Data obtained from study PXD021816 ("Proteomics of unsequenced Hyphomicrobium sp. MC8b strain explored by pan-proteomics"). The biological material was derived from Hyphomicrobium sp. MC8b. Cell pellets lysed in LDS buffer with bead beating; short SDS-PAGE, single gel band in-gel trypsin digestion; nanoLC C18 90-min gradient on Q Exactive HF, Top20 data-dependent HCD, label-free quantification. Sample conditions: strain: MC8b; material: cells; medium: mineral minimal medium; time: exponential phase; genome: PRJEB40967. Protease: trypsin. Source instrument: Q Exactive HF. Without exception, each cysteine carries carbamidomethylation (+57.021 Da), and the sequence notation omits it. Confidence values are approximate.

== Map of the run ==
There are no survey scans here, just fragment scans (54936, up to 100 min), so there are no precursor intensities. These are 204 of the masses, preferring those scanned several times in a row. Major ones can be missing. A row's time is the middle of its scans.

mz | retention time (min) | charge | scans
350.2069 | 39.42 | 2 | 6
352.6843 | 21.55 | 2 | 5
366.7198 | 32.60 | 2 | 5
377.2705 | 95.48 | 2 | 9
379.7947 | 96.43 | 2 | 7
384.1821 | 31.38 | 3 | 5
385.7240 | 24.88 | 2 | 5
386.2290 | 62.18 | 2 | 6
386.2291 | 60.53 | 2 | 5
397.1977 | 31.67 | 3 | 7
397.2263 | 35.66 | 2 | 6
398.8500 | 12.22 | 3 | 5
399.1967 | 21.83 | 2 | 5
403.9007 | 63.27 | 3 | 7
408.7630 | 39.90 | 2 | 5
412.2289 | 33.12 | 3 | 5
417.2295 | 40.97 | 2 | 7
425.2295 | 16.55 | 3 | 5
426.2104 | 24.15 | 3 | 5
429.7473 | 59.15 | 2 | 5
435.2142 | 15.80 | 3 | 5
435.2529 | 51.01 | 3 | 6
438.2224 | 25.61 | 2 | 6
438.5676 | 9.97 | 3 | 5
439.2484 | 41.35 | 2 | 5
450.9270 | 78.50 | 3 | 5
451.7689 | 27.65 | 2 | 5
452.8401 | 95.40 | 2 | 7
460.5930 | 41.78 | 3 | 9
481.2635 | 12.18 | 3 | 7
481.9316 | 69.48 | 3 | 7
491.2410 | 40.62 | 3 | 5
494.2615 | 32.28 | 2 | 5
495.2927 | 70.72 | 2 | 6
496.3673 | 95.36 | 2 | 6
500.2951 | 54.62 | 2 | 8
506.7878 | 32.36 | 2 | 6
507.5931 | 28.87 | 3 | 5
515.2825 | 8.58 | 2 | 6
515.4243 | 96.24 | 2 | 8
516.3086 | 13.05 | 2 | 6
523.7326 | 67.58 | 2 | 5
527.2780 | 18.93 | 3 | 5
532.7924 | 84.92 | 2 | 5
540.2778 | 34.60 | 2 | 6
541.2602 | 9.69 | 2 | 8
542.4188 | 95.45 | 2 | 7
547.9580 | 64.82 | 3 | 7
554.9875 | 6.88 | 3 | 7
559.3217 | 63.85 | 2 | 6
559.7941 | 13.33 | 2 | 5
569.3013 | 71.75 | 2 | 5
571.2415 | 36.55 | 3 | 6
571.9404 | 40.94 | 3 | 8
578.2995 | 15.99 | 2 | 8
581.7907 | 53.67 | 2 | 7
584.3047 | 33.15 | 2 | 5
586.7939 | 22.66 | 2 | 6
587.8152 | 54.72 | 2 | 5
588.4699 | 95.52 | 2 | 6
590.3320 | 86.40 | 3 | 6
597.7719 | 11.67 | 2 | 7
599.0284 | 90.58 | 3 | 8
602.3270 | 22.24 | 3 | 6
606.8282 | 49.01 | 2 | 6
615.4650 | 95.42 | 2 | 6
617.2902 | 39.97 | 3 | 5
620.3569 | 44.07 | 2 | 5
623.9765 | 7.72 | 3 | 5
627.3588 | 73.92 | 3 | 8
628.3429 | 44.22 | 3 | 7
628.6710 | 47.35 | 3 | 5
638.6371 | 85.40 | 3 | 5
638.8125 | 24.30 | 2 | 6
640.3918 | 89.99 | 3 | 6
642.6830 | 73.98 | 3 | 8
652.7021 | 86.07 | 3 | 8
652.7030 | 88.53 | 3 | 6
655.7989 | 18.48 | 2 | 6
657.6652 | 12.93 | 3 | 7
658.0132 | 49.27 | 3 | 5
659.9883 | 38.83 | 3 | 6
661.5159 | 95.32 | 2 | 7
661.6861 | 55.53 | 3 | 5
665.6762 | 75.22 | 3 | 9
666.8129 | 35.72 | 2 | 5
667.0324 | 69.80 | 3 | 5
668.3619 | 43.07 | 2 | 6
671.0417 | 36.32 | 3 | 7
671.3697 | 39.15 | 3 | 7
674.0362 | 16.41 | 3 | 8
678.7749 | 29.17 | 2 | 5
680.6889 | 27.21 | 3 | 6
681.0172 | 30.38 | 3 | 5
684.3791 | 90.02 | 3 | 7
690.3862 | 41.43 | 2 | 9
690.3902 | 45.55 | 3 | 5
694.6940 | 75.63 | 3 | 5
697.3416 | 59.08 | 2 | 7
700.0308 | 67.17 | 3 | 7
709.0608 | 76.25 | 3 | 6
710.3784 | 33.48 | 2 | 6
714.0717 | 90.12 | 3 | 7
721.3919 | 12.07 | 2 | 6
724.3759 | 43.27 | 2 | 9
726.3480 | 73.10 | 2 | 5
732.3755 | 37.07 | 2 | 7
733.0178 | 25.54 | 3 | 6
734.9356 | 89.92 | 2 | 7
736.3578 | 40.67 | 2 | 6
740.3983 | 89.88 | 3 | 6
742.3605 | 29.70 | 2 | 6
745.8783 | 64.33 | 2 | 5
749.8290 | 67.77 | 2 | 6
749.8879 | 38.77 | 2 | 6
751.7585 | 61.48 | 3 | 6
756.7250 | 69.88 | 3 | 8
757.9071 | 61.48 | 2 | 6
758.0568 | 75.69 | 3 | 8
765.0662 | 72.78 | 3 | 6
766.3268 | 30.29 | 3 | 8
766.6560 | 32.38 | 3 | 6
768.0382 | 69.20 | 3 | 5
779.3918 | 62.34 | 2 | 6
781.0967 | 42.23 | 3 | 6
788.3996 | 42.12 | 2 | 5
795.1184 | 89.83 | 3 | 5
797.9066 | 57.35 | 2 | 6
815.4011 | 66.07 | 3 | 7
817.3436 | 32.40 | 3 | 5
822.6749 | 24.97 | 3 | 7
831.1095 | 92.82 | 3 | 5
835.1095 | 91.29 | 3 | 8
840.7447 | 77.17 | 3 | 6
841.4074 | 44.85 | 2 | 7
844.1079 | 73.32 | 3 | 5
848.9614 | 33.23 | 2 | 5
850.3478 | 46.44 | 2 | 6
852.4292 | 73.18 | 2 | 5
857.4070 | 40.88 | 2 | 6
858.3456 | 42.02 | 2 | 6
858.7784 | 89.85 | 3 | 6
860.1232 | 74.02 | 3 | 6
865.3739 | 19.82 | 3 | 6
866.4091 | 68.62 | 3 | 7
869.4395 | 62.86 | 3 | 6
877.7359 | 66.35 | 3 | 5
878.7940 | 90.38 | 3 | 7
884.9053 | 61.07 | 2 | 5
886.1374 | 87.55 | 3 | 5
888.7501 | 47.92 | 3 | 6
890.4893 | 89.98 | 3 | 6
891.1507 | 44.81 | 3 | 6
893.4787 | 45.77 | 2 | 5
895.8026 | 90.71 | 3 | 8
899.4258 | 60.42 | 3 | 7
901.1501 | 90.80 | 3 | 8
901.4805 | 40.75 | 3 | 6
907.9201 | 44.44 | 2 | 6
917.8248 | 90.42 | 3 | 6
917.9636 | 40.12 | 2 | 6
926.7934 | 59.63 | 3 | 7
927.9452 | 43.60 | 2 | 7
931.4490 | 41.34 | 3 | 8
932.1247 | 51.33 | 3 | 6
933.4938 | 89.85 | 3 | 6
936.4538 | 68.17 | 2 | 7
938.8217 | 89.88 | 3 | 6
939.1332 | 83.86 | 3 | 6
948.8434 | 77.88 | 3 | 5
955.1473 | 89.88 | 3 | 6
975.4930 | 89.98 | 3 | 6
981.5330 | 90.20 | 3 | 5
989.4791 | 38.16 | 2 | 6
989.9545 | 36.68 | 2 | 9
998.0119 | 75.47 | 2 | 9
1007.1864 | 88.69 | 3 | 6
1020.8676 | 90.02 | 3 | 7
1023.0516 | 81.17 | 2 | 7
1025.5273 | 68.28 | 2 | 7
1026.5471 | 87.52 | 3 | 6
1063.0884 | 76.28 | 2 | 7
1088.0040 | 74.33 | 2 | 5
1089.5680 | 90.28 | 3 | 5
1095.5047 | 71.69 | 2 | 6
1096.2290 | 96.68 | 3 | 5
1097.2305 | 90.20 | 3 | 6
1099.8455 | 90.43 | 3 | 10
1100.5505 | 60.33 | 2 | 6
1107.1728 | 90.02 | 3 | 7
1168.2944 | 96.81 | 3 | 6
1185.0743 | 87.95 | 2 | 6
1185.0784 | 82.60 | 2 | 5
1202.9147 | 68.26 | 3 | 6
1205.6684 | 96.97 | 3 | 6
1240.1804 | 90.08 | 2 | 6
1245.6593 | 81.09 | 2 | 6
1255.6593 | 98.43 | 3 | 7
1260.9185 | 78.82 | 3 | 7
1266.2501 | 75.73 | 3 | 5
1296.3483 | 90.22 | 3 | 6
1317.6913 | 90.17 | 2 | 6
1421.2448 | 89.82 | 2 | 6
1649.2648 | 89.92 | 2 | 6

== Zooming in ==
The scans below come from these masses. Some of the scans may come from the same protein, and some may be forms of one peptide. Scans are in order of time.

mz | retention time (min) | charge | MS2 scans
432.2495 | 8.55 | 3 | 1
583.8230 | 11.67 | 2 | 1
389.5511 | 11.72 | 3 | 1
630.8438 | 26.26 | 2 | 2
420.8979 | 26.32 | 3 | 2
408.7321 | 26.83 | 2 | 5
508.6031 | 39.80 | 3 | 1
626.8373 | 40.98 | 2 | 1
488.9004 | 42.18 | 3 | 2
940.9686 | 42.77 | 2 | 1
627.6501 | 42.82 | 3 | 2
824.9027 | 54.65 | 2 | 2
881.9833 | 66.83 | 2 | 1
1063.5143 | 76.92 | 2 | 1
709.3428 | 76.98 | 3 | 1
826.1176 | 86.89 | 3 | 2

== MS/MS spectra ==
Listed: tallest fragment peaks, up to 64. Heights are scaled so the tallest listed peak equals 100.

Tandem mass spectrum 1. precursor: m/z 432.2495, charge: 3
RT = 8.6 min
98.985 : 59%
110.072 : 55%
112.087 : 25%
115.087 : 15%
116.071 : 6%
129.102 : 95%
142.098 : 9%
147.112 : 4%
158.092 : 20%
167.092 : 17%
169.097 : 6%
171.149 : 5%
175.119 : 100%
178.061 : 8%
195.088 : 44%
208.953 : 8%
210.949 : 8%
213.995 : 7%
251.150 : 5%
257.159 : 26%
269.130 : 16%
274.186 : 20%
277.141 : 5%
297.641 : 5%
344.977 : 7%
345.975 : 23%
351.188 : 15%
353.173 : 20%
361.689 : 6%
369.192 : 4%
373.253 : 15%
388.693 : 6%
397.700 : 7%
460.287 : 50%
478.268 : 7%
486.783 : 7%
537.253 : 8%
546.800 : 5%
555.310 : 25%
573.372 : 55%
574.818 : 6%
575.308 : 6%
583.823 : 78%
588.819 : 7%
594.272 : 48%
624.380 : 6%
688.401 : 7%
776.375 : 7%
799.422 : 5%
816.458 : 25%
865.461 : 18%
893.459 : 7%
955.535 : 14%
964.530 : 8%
Possible identities: {"KGHRQDLSVVR": "very high, 99%"}
From: Large ribosomal subunit protein bL21 (rplU, A0A1I7MTP4, Hyphomicrobium facile)
Fragment assignments: 110.072 (Imm-H), 112.087 (Imm-R-NH3), 158.092 (y(1)-NH3), 167.092 (int GH-CO), 169.097 (b(2)-NH3), 175.119 (y(1)), 195.088 (int GH), 257.159 (y(2)-NH3), 274.186 (y(2)), 351.188 (int GHR), 353.173 (b(6)-NH3 2+), 361.689 (b(6) 2+), 373.253 (y(3)), 460.287 (y(4)), 478.268 (y(8)-NH3 2+), 486.783 (y(8) 2+), 537.253 (int HRQD), 546.800 (y(9)-NH3 2+), 555.310 (y(9) 2+), 573.372 (y(5)), 574.818 (y(10)-H2O 2+), 575.308 (y(10)-NH3 2+), 583.823 (y(10) 2+), 688.401 (y(6)), 816.458 (y(7)), 955.535 (y(8)-NH3)

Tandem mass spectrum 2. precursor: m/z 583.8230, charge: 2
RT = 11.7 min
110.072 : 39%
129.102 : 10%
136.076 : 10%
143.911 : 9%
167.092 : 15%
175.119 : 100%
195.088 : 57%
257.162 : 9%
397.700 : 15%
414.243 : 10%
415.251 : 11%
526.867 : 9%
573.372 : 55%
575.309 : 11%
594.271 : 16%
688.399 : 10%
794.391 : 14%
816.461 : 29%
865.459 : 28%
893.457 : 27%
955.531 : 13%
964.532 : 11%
Against scan 1, the neutral mass is about 128.10 Da lighter. Recurring here: scan 1's y(1), y(5), y(6) and y(7).
Possible identities: {"GHRQDLSVVR": "very high, 99%"}
From: Large ribosomal subunit protein bL21 (rplU, A0A1I7MTP4, Hyphomicrobium facile)
Fragment assignments: 110.072 (Imm-H), 167.092 (a(2)), 175.119 (y(1)), 195.088 (b(2)), 257.162 (y(2)-NH3), 397.700 (b(7) 2+), 573.372 (y(5)), 575.309 (prec-NH3 2+), 594.271 (b(5)), 688.399 (y(6)), 794.391 (b(7)), 816.461 (y(7)), 865.459 (a(8)), 893.457 (b(8)), 955.531 (y(8)-NH3)

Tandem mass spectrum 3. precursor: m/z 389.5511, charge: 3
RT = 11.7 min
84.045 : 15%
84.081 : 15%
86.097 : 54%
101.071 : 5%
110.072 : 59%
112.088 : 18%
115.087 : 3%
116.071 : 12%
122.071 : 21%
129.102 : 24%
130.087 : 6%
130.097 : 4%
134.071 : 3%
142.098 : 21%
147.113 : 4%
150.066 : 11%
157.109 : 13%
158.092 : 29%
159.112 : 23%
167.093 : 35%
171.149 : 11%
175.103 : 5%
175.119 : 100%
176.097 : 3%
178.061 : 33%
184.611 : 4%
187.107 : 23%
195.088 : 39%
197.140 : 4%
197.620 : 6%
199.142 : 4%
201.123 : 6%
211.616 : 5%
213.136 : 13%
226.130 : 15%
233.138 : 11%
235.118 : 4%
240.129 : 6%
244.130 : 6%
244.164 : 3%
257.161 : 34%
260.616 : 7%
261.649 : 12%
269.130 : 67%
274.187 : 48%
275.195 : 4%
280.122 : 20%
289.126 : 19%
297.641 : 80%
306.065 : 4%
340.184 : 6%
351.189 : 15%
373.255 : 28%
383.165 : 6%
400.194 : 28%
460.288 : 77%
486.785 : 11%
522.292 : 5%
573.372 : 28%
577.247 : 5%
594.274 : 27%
The same neutral mass as scan 2, at another charge and at about the same time. The peaks in common include that scan's b(2), b(5), y(1) and y(5).
Possible identities: {"GHRQDLSVVR": "very high, 99%"}
From: Large ribosomal subunit protein bL21 (rplU, A0A1I7MTP4, Hyphomicrobium facile)
Fragment assignments: 84.045 (Imm-Q-NH3), 86.097 (Imm-L/I), 101.071 (Imm-Q), 110.072 (Imm-H), 112.088 (Imm-R-NH3), 157.109 (y(1)-H2O), 158.092 (y(1)-NH3), 159.112 (int SV-CO), 167.093 (a(2)), 175.119 (y(1)), 176.097 (b(3) 2+), 187.107 (int SV), 195.088 (b(2)), 201.123 (int LS), 240.129 (b(4) 2+), 257.161 (y(2)-NH3), 274.187 (y(2)), 289.126 (b(5)-NH3 2+), 297.641 (b(5) 2+), 351.189 (b(3)), 373.255 (y(3)), 400.194 (int RQD), 460.288 (y(4)), 486.785 (y(8) 2+), 573.372 (y(5)), 577.247 (b(5)-NH3), 594.274 (b(5))

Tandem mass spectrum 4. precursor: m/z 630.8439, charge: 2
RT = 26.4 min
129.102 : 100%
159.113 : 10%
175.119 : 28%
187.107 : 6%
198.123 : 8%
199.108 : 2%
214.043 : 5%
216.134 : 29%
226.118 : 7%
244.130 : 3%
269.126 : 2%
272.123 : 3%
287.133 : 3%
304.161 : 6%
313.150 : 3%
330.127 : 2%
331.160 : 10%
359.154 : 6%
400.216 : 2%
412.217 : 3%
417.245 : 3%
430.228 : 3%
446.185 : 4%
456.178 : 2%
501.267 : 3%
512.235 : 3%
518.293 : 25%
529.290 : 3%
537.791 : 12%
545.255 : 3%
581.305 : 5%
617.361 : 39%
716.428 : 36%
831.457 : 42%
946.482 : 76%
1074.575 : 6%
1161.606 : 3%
Possible identities: {"VSKDDVVTIER": "very high, 99%"}
From: Large ribosomal subunit protein bL21 (rplU, A0A1I7MTP4, Hyphomicrobium facile)
Fragment assignments: 159.113 (a(2)), 175.119 (y(1)), 187.107 (b(2)), 198.123 (int SK-H2O), 216.134 (int SK), 244.130 (int KD), 287.133 (y(2)-NH3), 304.161 (y(2)), 313.150 (int SKD-H2O), 330.127 (int DDV), 331.160 (int SKD), 359.154 (int KDD), 400.216 (y(3)-NH3), 412.217 (b(4)-H2O), 417.245 (y(3)), 430.228 (b(4)), 446.185 (int SKDD), 501.267 (y(4)-NH3), 518.293 (y(4)), 537.791 (y(9) 2+), 545.255 (b(5)), 581.305 (y(10) 2+), 617.361 (y(5)), 716.428 (y(6)), 831.457 (y(7)), 946.482 (y(8)), 1074.575 (y(9)), 1161.606 (y(10))

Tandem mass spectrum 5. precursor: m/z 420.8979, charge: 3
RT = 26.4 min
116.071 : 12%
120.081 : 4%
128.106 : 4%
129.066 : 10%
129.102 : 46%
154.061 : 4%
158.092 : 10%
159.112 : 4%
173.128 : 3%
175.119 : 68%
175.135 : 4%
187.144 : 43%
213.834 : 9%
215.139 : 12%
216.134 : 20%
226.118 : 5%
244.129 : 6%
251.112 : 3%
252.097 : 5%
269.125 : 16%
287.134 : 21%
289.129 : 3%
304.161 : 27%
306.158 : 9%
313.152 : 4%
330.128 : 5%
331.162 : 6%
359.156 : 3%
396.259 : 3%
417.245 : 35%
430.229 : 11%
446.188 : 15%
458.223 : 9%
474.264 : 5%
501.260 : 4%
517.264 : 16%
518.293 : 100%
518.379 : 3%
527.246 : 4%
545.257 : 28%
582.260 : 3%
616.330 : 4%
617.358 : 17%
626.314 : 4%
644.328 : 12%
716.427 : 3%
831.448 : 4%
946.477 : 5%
The same neutral mass as scan 4, at another charge and at about the same time. Shared peaks include that scan's y(1), y(2), y(3), y(4), y(5), y(6), y(7) and y(8).
Possible identities: {"VSKDDVVTIER": "very high, 99%"}
From: Large ribosomal subunit protein bL21 (rplU, A0A1I7MTP4, Hyphomicrobium facile)
Fragment assignments: 158.092 (y(1)-NH3), 159.112 (a(2)), 175.119 (y(1)), 187.144 (int TI-CO), 215.139 (int TI), 216.134 (int SK), 244.129 (int KD), 287.134 (y(2)-NH3), 304.161 (y(2)), 313.152 (int SKD-H2O), 330.128 (int DDV), 331.162 (int SKD), 359.156 (int KDD), 417.245 (y(3)), 430.229 (b(4)), 446.188 (int SKDD), 458.223 (int KDDV), 517.264 (a(5)), 518.293 (y(4)), 527.246 (b(5)-H2O), 545.257 (b(5)), 616.330 (a(6)), 617.358 (y(5)), 626.314 (b(6)-H2O), 644.328 (b(6)), 716.427 (y(6)), 831.448 (y(7)), 946.477 (y(8))

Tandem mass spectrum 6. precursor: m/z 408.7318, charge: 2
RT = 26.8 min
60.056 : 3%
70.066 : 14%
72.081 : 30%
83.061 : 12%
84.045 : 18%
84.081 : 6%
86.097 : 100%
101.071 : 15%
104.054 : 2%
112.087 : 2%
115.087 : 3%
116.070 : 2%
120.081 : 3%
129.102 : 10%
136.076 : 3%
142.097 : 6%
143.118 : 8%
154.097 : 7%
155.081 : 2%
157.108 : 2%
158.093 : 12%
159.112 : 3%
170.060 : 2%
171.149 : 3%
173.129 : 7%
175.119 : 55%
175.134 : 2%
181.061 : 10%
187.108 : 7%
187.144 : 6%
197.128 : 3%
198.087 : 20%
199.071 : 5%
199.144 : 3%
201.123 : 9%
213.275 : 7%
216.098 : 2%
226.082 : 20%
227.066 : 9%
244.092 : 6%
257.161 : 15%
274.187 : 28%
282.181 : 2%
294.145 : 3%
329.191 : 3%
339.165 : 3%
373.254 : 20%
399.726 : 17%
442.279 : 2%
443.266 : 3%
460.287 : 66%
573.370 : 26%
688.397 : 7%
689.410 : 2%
Compared with scan 2, the neutral mass is about 350.18 Da lighter. Recurring here: that scan's y(1), y(5) and y(6). Moved by the same mass: scan 2's b(5) to 244.092 (b(2) here).
Possible identities: {"QDLSVVR": "very high, 99%"}
From: Large ribosomal subunit protein bL21 (rplU, A0A1I7MTP4, Hyphomicrobium facile)
Fragment assignments: 72.081 (Imm-V), 84.045 (Imm-Q-NH3), 86.097 (Imm-L/I), 101.071 (a(1)), 112.087 (Imm-R-NH3), 157.108 (y(1)-H2O), 158.093 (y(1)-NH3), 159.112 (int SV-CO), 171.149 (int VV-CO), 173.129 (int LS-CO), 175.119 (y(1)), 187.108 (int SV), 199.144 (int VV), 201.123 (int LS), 216.098 (a(2)), 226.082 (b(2)-H2O), 227.066 (b(2)-NH3), 244.092 (b(2)), 257.161 (y(2)-NH3), 274.187 (y(2)), 339.165 (b(3)-H2O), 373.254 (y(3)), 399.726 (prec-H2O 2+), 442.279 (y(4)-H2O), 460.287 (y(4)), 573.370 (y(5)), 688.397 (y(6))

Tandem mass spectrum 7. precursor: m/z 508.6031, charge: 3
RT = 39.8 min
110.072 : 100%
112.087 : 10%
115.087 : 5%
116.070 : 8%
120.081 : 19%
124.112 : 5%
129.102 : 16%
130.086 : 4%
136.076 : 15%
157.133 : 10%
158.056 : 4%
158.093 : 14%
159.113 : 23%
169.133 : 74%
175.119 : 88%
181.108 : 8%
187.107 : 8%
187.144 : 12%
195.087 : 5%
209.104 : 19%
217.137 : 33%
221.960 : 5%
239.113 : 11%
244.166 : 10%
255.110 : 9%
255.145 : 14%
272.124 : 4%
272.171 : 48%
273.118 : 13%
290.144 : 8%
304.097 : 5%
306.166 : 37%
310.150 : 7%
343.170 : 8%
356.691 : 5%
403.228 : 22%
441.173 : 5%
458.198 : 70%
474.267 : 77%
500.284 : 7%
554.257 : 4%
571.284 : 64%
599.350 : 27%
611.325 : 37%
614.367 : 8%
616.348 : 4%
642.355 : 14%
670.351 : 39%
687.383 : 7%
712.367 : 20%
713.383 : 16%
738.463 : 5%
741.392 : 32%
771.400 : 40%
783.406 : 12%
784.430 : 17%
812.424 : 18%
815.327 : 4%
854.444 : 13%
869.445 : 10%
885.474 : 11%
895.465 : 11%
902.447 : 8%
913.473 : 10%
Possible identities: {"DRADLVAATHALDR": "very high, 99%"}
From: Family 5 extracellular solute-binding protein (HYPDE_37418, N0BGA0, Hyphomicrobium denitrificans)
Fragment assignments: 110.072 (Imm-H), 112.087 (Imm-R-NH3), 158.093 (y(1)-NH3), 175.119 (y(1)), 181.108 (int HA-CO), 209.104 (int HA), 239.113 (int TH), 255.110 (b(2)-NH3), 273.118 (y(2)-NH3), 290.144 (y(2)), 306.166 (y(5) 2+), 310.150 (int ATH), 343.170 (b(3)), 356.691 (y(6) 2+), 403.228 (y(3)), 441.173 (b(4)-NH3), 458.198 (b(4)), 474.267 (y(4)), 554.257 (b(5)-NH3), 571.284 (b(5)), 611.325 (y(5)), 642.355 (a(6)), 670.351 (b(6)), 712.367 (y(6)), 741.392 (b(7)), 783.406 (y(7)), 784.430 (a(8)), 812.424 (b(8)), 854.444 (y(8)), 885.474 (a(9)), 895.465 (b(9)-H2O), 913.473 (b(9))

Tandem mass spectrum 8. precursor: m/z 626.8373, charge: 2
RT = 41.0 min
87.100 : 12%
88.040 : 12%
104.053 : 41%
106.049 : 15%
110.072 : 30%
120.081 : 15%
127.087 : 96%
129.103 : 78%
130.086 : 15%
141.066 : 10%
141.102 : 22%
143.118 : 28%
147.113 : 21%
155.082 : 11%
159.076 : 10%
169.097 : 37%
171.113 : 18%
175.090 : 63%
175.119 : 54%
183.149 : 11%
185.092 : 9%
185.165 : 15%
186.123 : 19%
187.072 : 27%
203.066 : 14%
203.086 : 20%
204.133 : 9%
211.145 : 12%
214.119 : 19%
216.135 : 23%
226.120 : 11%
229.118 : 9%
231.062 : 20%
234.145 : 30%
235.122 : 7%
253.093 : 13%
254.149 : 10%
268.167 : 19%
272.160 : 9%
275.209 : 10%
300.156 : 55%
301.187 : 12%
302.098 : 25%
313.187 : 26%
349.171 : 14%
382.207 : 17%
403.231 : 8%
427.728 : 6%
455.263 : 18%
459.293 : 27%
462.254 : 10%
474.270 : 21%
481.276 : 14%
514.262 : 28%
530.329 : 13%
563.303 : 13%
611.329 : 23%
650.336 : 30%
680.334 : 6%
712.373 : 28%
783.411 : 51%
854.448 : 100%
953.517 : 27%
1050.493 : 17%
Compared with scan 7, this peptide measures about 271.13 Da lighter. The peaks in common include scan 7's y(1), y(3), y(4), y(5), y(6), y(7) and y(8). Shifted by that mass: scan 7's b(4) to 187.072 (b(2) here), b(5) to 300.156 (b(3) here).
Possible identities: {"ADLVAATHALDR": "very high, 99%"}
From: Family 5 extracellular solute-binding protein (HYPDE_37418, N0BGA0, Hyphomicrobium denitrificans)
Fragment assignments: 88.040 (Imm-D), 110.072 (Imm-H), 159.076 (a(2)), 175.119 (y(1)), 187.072 (b(2)), 272.160 (a(3)), 300.156 (b(3)), 403.231 (y(3)), 427.728 (y(8) 2+), 474.270 (y(4)), 611.329 (y(5)), 712.373 (y(6)), 783.411 (y(7)), 854.448 (y(8)), 953.517 (y(9))

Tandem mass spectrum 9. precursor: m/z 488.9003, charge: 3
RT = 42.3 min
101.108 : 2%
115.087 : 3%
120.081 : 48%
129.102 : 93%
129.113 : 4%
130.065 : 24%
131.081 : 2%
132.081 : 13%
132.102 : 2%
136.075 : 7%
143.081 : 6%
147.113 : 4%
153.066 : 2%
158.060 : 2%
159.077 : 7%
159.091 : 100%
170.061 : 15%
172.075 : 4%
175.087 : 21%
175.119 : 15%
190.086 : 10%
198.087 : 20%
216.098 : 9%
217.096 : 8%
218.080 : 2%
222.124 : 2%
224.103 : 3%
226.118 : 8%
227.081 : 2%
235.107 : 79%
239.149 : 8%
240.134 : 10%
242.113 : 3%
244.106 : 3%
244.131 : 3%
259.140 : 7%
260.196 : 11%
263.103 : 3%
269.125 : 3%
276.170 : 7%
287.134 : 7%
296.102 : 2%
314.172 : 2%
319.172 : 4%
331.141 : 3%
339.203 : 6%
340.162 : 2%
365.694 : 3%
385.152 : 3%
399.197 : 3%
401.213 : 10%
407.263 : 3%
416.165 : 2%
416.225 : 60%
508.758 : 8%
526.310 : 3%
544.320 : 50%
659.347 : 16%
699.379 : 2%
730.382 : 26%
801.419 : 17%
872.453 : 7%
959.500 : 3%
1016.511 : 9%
Possible identities: {"DFWGSAAADKPGSR": "very high, 99%"}
From: Family 5 extracellular solute-binding protein (HYPDE_37418, N0BGA0, Hyphomicrobium denitrificans)
Fragment assignments: 101.108 (Imm-K), 115.087 (int AA-CO), 120.081 (Imm-F), 129.113 (Imm-R), 131.081 (int SA-CO), 143.081 (int AA), 159.077 (int SA), 159.091 (Imm-W), 175.119 (y(1)), 198.087 (int GSA-H2O), 216.098 (int GSA), 224.103 (int PGS-H2O), 235.107 (a(2)), 242.113 (int PGS), 244.106 (int WG), 263.103 (b(2)), 287.134 (int GSAA), 319.172 (y(3)), 331.141 (int WGS), 365.694 (y(7) 2+), 399.197 (y(4)-NH3), 401.213 (y(8) 2+), 416.225 (y(4)), 508.758 (y(11) 2+), 526.310 (y(5)-H2O), 544.320 (y(5)), 659.347 (y(6)), 730.382 (y(7)), 801.419 (y(8)), 872.453 (y(9)), 1016.511 (y(11))

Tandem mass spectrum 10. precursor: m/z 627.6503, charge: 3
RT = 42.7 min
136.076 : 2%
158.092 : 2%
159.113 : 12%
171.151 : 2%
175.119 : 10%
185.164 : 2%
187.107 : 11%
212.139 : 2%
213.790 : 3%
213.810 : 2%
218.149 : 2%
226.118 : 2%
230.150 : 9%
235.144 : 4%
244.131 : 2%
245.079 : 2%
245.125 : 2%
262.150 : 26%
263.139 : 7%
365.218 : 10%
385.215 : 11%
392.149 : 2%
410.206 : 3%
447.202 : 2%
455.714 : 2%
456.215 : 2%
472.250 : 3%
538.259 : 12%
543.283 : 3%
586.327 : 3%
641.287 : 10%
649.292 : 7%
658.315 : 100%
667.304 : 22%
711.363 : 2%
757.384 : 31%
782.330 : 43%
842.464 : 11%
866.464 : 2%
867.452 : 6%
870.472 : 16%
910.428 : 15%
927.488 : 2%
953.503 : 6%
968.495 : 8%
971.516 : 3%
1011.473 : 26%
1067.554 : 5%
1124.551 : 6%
Possible identities: {"RLDSADVLTKDEFESR": "very high, 99%"}
From: Putative ABC transport system permease protein (SAMN04488557_2896, A0A1I7NQE3, Hyphomicrobium facile)
Fragment assignments: 158.092 (y(1)-NH3), 175.119 (y(1)), 212.139 (int TK-H2O), 230.150 (int TK), 245.079 (int DE), 245.125 (y(2)-NH3), 262.150 (y(2)), 263.139 (b(5)-H2O 2+), 385.215 (b(3)), 447.202 (y(7)-NH3 2+), 455.714 (y(7) 2+), 456.215 (y(7) 2+ isotope), 472.250 (b(4)), 538.259 (y(4)), 543.283 (b(5)), 641.287 (b(6)-NH3), 649.292 (y(5)-H2O), 658.315 (b(6)), 667.304 (y(5)), 757.384 (b(7)), 782.330 (y(6)), 870.472 (b(8)), 910.428 (y(7)), 953.503 (b(9)-H2O), 971.516 (b(9)), 1011.473 (y(8)), 1124.551 (y(9))

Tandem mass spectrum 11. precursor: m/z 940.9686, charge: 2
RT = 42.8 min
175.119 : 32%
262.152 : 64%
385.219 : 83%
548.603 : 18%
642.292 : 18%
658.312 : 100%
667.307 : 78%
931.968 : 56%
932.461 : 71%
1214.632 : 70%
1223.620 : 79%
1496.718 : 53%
The same neutral mass as scan 10, at another charge and at about the same time. Shared peaks include scan 10's b(3), b(6), y(1), y(2) and y(5).
Possible identities: {"RLDSADVLTKDEFESR": "high, 90%"}
From: Putative ABC transport system permease protein (SAMN04488557_2896, A0A1I7NQE3, Hyphomicrobium facile)
Fragment assignments: 175.119 (y(1)), 262.152 (y(2)), 385.219 (b(3)), 658.312 (b(6)), 667.307 (y(5)), 931.968 (prec-H2O 2+), 932.461 (prec-NH3 2+), 1214.632 (b(11)), 1223.620 (y(10)), 1496.718 (y(13))

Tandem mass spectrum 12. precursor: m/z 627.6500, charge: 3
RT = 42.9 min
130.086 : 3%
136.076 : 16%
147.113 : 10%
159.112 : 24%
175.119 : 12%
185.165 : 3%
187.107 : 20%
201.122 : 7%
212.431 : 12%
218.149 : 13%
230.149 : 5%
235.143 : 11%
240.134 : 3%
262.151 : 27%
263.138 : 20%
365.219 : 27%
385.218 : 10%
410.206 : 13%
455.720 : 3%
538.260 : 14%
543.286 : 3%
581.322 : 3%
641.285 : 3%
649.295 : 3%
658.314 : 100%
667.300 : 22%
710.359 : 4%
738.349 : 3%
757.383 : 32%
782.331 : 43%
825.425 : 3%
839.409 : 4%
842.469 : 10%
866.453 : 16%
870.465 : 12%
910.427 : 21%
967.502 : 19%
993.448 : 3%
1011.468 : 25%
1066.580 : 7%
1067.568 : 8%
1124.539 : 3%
The same precursor as scan 10 and at about the same time. Shared peaks include that scan's y(2), y(4), y(5), y(6), y(7), y(7) 2+, y(8) and y(9).
Possible identities: {"RLDSADVLTKDEFESR": "very high, 99%"}
From: Putative ABC transport system permease protein (SAMN04488557_2896, A0A1I7NQE3, Hyphomicrobium facile)
Fragment assignments: 175.119 (y(1)), 230.149 (int TK), 262.151 (y(2)), 263.138 (b(5)-H2O 2+), 385.218 (b(3)), 455.720 (y(7) 2+), 538.260 (y(4)), 543.286 (b(5)), 641.285 (b(6)-NH3), 649.295 (y(5)-H2O), 658.314 (b(6)), 667.300 (y(5)), 757.383 (b(7)), 782.331 (y(6)), 842.469 (a(8)), 870.465 (b(8)), 910.427 (y(7)), 993.448 (y(8)-H2O), 1011.468 (y(8)), 1124.539 (y(9))
Likely also present: SVVTGVEMFRK, charge 2, m/z 626.84; its peaks: 147.113 (y(1)), 187.107 (b(2)), 581.322 (y(4)), 710.359 (y(5)), 866.453 (y(7)), 967.502 (y(8))

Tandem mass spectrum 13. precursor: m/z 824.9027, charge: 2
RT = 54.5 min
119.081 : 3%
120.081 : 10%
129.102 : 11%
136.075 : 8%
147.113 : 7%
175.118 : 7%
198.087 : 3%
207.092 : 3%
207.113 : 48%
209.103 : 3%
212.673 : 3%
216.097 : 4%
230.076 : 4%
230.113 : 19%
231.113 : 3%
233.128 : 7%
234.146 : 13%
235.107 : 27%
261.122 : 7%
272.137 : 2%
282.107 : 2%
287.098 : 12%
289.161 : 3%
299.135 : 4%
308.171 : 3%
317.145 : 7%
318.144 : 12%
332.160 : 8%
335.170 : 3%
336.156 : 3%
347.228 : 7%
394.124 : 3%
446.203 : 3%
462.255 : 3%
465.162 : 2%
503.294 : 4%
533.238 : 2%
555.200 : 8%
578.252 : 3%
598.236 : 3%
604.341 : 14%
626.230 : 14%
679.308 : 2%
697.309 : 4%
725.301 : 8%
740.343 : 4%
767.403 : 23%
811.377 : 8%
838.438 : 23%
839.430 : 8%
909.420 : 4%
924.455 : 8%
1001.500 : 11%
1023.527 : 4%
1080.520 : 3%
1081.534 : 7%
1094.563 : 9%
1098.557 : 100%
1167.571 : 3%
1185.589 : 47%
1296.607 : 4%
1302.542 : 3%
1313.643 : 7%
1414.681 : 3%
Possible identities: {"SFTQSPYAYTTLNR": "very high, 99%"}
From: Putative ABC transport system permease protein (SAMN04488557_2896, A0A1I7NQE3, Hyphomicrobium facile)
Fragment assignments: 120.081 (Imm-F), 136.075 (Imm-Y), 175.118 (y(1)), 198.087 (int QS-H2O), 207.113 (a(2)), 216.097 (int QS), 230.113 (int TQ), 233.128 (int PY-CO), 235.107 (b(2)), 261.122 (int PY), 272.137 (y(2)-NH3), 289.161 (y(2)), 299.135 (int TQS-H2O), 317.145 (int TQS), 318.144 (b(3)-H2O), 332.160 (int PYA), 336.156 (b(3)), 446.203 (b(4)-H2O), 503.294 (y(4)), 533.238 (b(5)-H2O), 604.341 (y(5)), 767.403 (y(6)), 838.438 (y(7)), 1001.500 (y(8)), 1081.534 (y(9)-NH3), 1098.557 (y(9)), 1167.571 (y(10)-H2O), 1185.589 (y(10)), 1296.607 (y(11)-NH3), 1313.643 (y(11)), 1414.681 (y(12))
Likely also present: DNGMHAVIAYDDLSK, charge 2, m/z 824.89; its peaks: 147.113 (y(1)), 230.076 (b(2)), 234.146 (y(2)), 287.098 (b(3)), 347.228 (y(3)), 462.255 (y(4)), 555.200 (b(5)), 626.230 (b(6)), 725.301 (b(7)), 740.343 (y(6)), 811.377 (y(7)), 909.420 (b(9)), 1023.527 (y(9)), 1302.542 (b(12))

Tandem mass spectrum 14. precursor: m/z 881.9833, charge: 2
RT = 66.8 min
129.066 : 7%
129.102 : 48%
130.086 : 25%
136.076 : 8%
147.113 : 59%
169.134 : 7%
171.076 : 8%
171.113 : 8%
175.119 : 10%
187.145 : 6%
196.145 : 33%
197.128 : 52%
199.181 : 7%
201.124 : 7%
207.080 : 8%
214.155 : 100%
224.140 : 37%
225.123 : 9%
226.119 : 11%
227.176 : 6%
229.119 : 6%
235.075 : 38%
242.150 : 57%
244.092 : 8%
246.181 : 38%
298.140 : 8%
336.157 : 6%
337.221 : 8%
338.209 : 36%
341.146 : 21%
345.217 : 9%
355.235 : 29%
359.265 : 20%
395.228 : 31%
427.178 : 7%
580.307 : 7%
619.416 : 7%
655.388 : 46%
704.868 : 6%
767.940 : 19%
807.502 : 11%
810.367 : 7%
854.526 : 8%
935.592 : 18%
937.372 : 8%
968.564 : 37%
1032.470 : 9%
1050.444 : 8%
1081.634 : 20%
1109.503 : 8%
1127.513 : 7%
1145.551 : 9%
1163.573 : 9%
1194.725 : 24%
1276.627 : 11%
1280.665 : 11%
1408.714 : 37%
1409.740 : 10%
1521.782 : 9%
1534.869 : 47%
Possible identities: {"QLLGADDDKSTFLLVK": "very high, 99%"}
From: Putative ABC transport system permease protein (SAMN04488557_2896, A0A1I7NQE3, Hyphomicrobium facile)
Fragment assignments: 129.066 (int GA), 129.102 (y(1)-H2O), 130.086 (y(1)-NH3), 147.113 (y(1)), 171.113 (int LG), 199.181 (int LL-CO), 214.155 (a(2)), 224.140 (b(2)-H2O), 225.123 (b(2)-NH3), 227.176 (int LL), 242.150 (b(2)), 244.092 (int GAD), 246.181 (y(2)), 336.157 (int STF), 337.221 (b(3)-H2O), 338.209 (b(3)-NH3), 355.235 (b(3)), 359.265 (y(3)), 395.228 (b(4)-NH3), 580.307 (b(6)-H2O), 619.416 (y(5)), 704.868 (y(13) 2+), 807.502 (y(7)), 810.367 (b(8)-H2O), 935.592 (y(8)), 1127.513 (b(11)-NH3), 1280.665 (y(11)), 1408.714 (y(13))

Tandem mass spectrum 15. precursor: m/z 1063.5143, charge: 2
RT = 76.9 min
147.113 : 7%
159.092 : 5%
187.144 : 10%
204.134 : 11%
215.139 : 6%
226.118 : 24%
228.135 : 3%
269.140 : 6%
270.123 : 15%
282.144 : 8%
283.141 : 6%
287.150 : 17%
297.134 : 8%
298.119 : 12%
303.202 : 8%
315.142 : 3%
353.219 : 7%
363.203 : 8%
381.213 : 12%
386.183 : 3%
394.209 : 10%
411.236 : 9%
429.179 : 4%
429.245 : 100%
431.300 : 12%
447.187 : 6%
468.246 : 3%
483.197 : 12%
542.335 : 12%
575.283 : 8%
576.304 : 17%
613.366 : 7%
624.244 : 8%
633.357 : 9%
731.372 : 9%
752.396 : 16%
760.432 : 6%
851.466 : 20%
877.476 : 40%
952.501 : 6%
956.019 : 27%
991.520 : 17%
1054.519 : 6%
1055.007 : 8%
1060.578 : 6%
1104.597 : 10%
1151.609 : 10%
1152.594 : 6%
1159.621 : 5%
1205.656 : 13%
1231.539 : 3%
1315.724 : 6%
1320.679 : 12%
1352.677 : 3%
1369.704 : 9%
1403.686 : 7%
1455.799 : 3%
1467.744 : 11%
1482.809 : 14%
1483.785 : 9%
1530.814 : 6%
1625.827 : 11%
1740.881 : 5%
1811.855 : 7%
Possible identities: {"QWADGTFDTLNPFSDKGVK": "very high, 99%"}
From: Family 5 extracellular solute-binding protein (HYPDE_37418, N0BGA0, Hyphomicrobium denitrificans)
Fragment assignments: 147.113 (y(1)), 159.092 (Imm-W), 287.150 (a(2)), 297.134 (b(2)-H2O), 298.119 (b(2)-NH3), 303.202 (y(3)), 315.142 (b(2)), 386.183 (b(3)), 431.300 (y(4)), 447.187 (int PFSD), 483.197 (b(4)-H2O), 575.283 (int PFSDK), 633.357 (y(6)), 877.476 (y(8)), 991.520 (y(9)), 1054.519 (prec-H2O 2+), 1055.007 (prec-NH3 2+), 1104.597 (y(10)), 1205.656 (y(11)), 1231.539 (b(11)-H2O), 1320.679 (y(12)), 1467.744 (y(13)), 1625.827 (y(15)), 1811.855 (y(17))

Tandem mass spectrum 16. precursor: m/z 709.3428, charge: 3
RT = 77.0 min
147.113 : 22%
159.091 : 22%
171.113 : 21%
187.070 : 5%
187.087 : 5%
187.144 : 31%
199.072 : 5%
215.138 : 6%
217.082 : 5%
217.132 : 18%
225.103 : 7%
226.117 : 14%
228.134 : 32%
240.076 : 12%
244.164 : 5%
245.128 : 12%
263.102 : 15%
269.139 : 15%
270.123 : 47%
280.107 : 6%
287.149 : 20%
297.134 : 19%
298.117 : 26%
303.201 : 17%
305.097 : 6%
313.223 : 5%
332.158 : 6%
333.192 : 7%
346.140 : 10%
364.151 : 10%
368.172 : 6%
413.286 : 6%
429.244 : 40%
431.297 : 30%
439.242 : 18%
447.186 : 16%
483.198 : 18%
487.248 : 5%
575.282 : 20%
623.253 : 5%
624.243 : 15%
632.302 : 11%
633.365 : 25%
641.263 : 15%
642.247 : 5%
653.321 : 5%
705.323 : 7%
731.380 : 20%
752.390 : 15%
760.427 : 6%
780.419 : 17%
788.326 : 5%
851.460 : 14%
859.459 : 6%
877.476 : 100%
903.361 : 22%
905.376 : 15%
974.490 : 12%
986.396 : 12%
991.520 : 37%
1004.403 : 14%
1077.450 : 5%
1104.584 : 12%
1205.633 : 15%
Same neutral mass as scan 15, at another charge and at about the same time. Recurring here: scan 15's y(1), y(3), y(4), y(6), y(8), y(9), y(10) and y(11).
Possible identities: {"QWADGTFDTLNPFSDKGVK": "very high, 99%"}
From: Family 5 extracellular solute-binding protein (HYPDE_37418, N0BGA0, Hyphomicrobium denitrificans)
Fragment assignments: 147.113 (y(1)), 159.091 (Imm-W), 187.070 (int AD), 187.144 (int TL-CO), 199.072 (int DT-H2O), 215.138 (int TL), 217.082 (int DT), 217.132 (int PF-CO), 228.134 (int LN), 245.128 (int PF), 263.102 (int FD), 287.149 (a(2)), 297.134 (b(2)-H2O), 298.117 (b(2)-NH3), 303.201 (y(3)), 332.158 (int PFS), 346.140 (int TFD-H2O), 364.151 (int TFD), 368.172 (b(3)-H2O), 413.286 (y(4)-H2O), 431.297 (y(4)), 439.242 (y(8) 2+), 447.186 (int PFSD), 483.198 (b(4)-H2O), 575.282 (int PFSDK), 632.302 (int PFSDKG), 633.365 (y(6)), 641.263 (b(6)-H2O), 642.247 (b(6)-NH3), 780.419 (y(7)), 788.326 (b(7)-H2O), 859.459 (y(8)-H2O), 877.476 (y(8)), 903.361 (b(8)-H2O), 974.490 (y(9)-NH3), 991.520 (y(9)), 1004.403 (b(9)-H2O), 1104.584 (y(10)), 1205.633 (y(11))

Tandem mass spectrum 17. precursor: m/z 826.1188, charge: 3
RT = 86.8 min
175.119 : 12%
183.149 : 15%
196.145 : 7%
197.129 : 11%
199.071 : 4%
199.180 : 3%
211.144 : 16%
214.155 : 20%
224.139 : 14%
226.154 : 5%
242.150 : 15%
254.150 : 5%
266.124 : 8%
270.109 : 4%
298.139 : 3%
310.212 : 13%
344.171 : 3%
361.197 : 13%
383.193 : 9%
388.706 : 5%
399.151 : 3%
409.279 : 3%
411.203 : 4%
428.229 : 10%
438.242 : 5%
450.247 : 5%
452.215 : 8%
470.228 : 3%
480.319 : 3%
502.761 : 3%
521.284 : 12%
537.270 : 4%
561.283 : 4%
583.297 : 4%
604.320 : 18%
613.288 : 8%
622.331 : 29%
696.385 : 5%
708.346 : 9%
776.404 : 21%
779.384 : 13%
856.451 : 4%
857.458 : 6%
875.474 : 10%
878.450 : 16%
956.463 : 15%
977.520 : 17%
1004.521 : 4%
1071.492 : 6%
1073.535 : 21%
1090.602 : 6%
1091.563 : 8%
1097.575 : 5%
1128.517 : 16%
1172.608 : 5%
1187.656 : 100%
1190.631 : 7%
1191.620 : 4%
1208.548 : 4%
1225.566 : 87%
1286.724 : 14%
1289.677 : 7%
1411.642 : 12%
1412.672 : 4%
Possible identities: {"HQALATPGVESVVPLVVAFAEWR": "very high, 99%"}
From: Putative ABC transport system permease protein (SAMN04488557_2896, A0A1I7NQE3, Hyphomicrobium facile)
Fragment assignments: 175.119 (y(1)), 183.149 (int PL-CO), 197.129 (int VP), 211.144 (int PL), 254.150 (int PGV), 266.124 (b(2)), 310.212 (int VPL), 344.171 (y(2)-NH3), 361.197 (y(2)), 383.193 (int PGVE), 388.706 (b(8) 2+), 409.279 (int VVPL), 438.242 (b(9) 2+), 450.247 (b(4)), 480.319 (int PLVVA), 502.761 (b(10) 2+), 521.284 (b(5)), 537.270 (b(11)-H2O 2+), 561.283 (y(4)), 604.320 (b(6)-H2O), 622.331 (b(6)), 708.346 (y(5)), 776.404 (b(8)), 779.384 (y(6)), 857.458 (b(9)-H2O), 875.474 (b(9)), 878.450 (y(7)), 977.520 (y(8)), 1004.521 (b(10)), 1073.535 (b(11)-H2O), 1090.602 (y(9)), 1172.608 (b(12)-H2O), 1187.656 (y(10)), 1286.724 (y(11)), 1289.677 (b(13))

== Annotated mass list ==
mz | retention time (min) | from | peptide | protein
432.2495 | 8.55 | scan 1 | KGHRQDLSVVR | rplU
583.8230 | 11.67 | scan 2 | GHRQDLSVVR | rplU
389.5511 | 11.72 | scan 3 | GHRQDLSVVR | rplU
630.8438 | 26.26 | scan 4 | VSKDDVVTIER | rplU
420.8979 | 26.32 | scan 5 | VSKDDVVTIER | rplU
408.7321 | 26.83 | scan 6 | QDLSVVR | rplU
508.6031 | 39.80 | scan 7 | DRADLVAATHALDR | Family 5 extracellular solute-binding protein (N0BGA0)
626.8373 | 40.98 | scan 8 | ADLVAATHALDR | Family 5 extracellular solute-binding protein (N0BGA0)
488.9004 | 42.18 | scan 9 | DFWGSAAADKPGSR | Family 5 extracellular solute-binding protein (N0BGA0)
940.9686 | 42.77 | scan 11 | RLDSADVLTKDEFESR | Putative ABC transport system permease protein (A0A1I7NQE3)
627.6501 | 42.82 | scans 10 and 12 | RLDSADVLTKDEFESR | Putative ABC transport system permease protein (A0A1I7NQE3)
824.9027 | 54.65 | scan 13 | SFTQSPYAYTTLNR | Putative ABC transport system permease protein (A0A1I7NQE3)
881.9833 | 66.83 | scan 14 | QLLGADDDKSTFLLVK | Putative ABC transport system permease protein (A0A1I7NQE3)
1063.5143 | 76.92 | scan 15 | QWADGTFDTLNPFSDKGVK | Family 5 extracellular solute-binding protein (N0BGA0)
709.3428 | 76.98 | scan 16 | QWADGTFDTLNPFSDKGVK | Family 5 extracellular solute-binding protein (N0BGA0)
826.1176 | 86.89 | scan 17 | HQALATPGVESVVPLVVAFAEWR | Putative ABC transport system permease protein (A0A1I7NQE3)

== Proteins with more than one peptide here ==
- Scans 1, 2, 3, 4, 5 and 6: 4 peptides of Large ribosomal subunit protein bL21 (rplU, A0A1I7MTP4, Hyphomicrobium facile). These scans cover residues 14-24 and 87-97 of its 104 residues.
- Scans 7, 8, 9, 15 and 16: 4 peptides of Family 5 extracellular solute-binding protein (HYPDE_37418, N0BGA0, Hyphomicrobium denitrificans). These scans cover residues 66-84, 539-552 and 574-587 of its 645 residues.
- Scans 10, 11, 12, 13, 14 and 17: 4 peptides of Putative ABC transport system permease protein (SAMN04488557_2896, A0A1I7NQE3, Hyphomicrobium facile). These scans cover residues 79-101, 178-191, 194-209 and 226-241 of its 376 residues.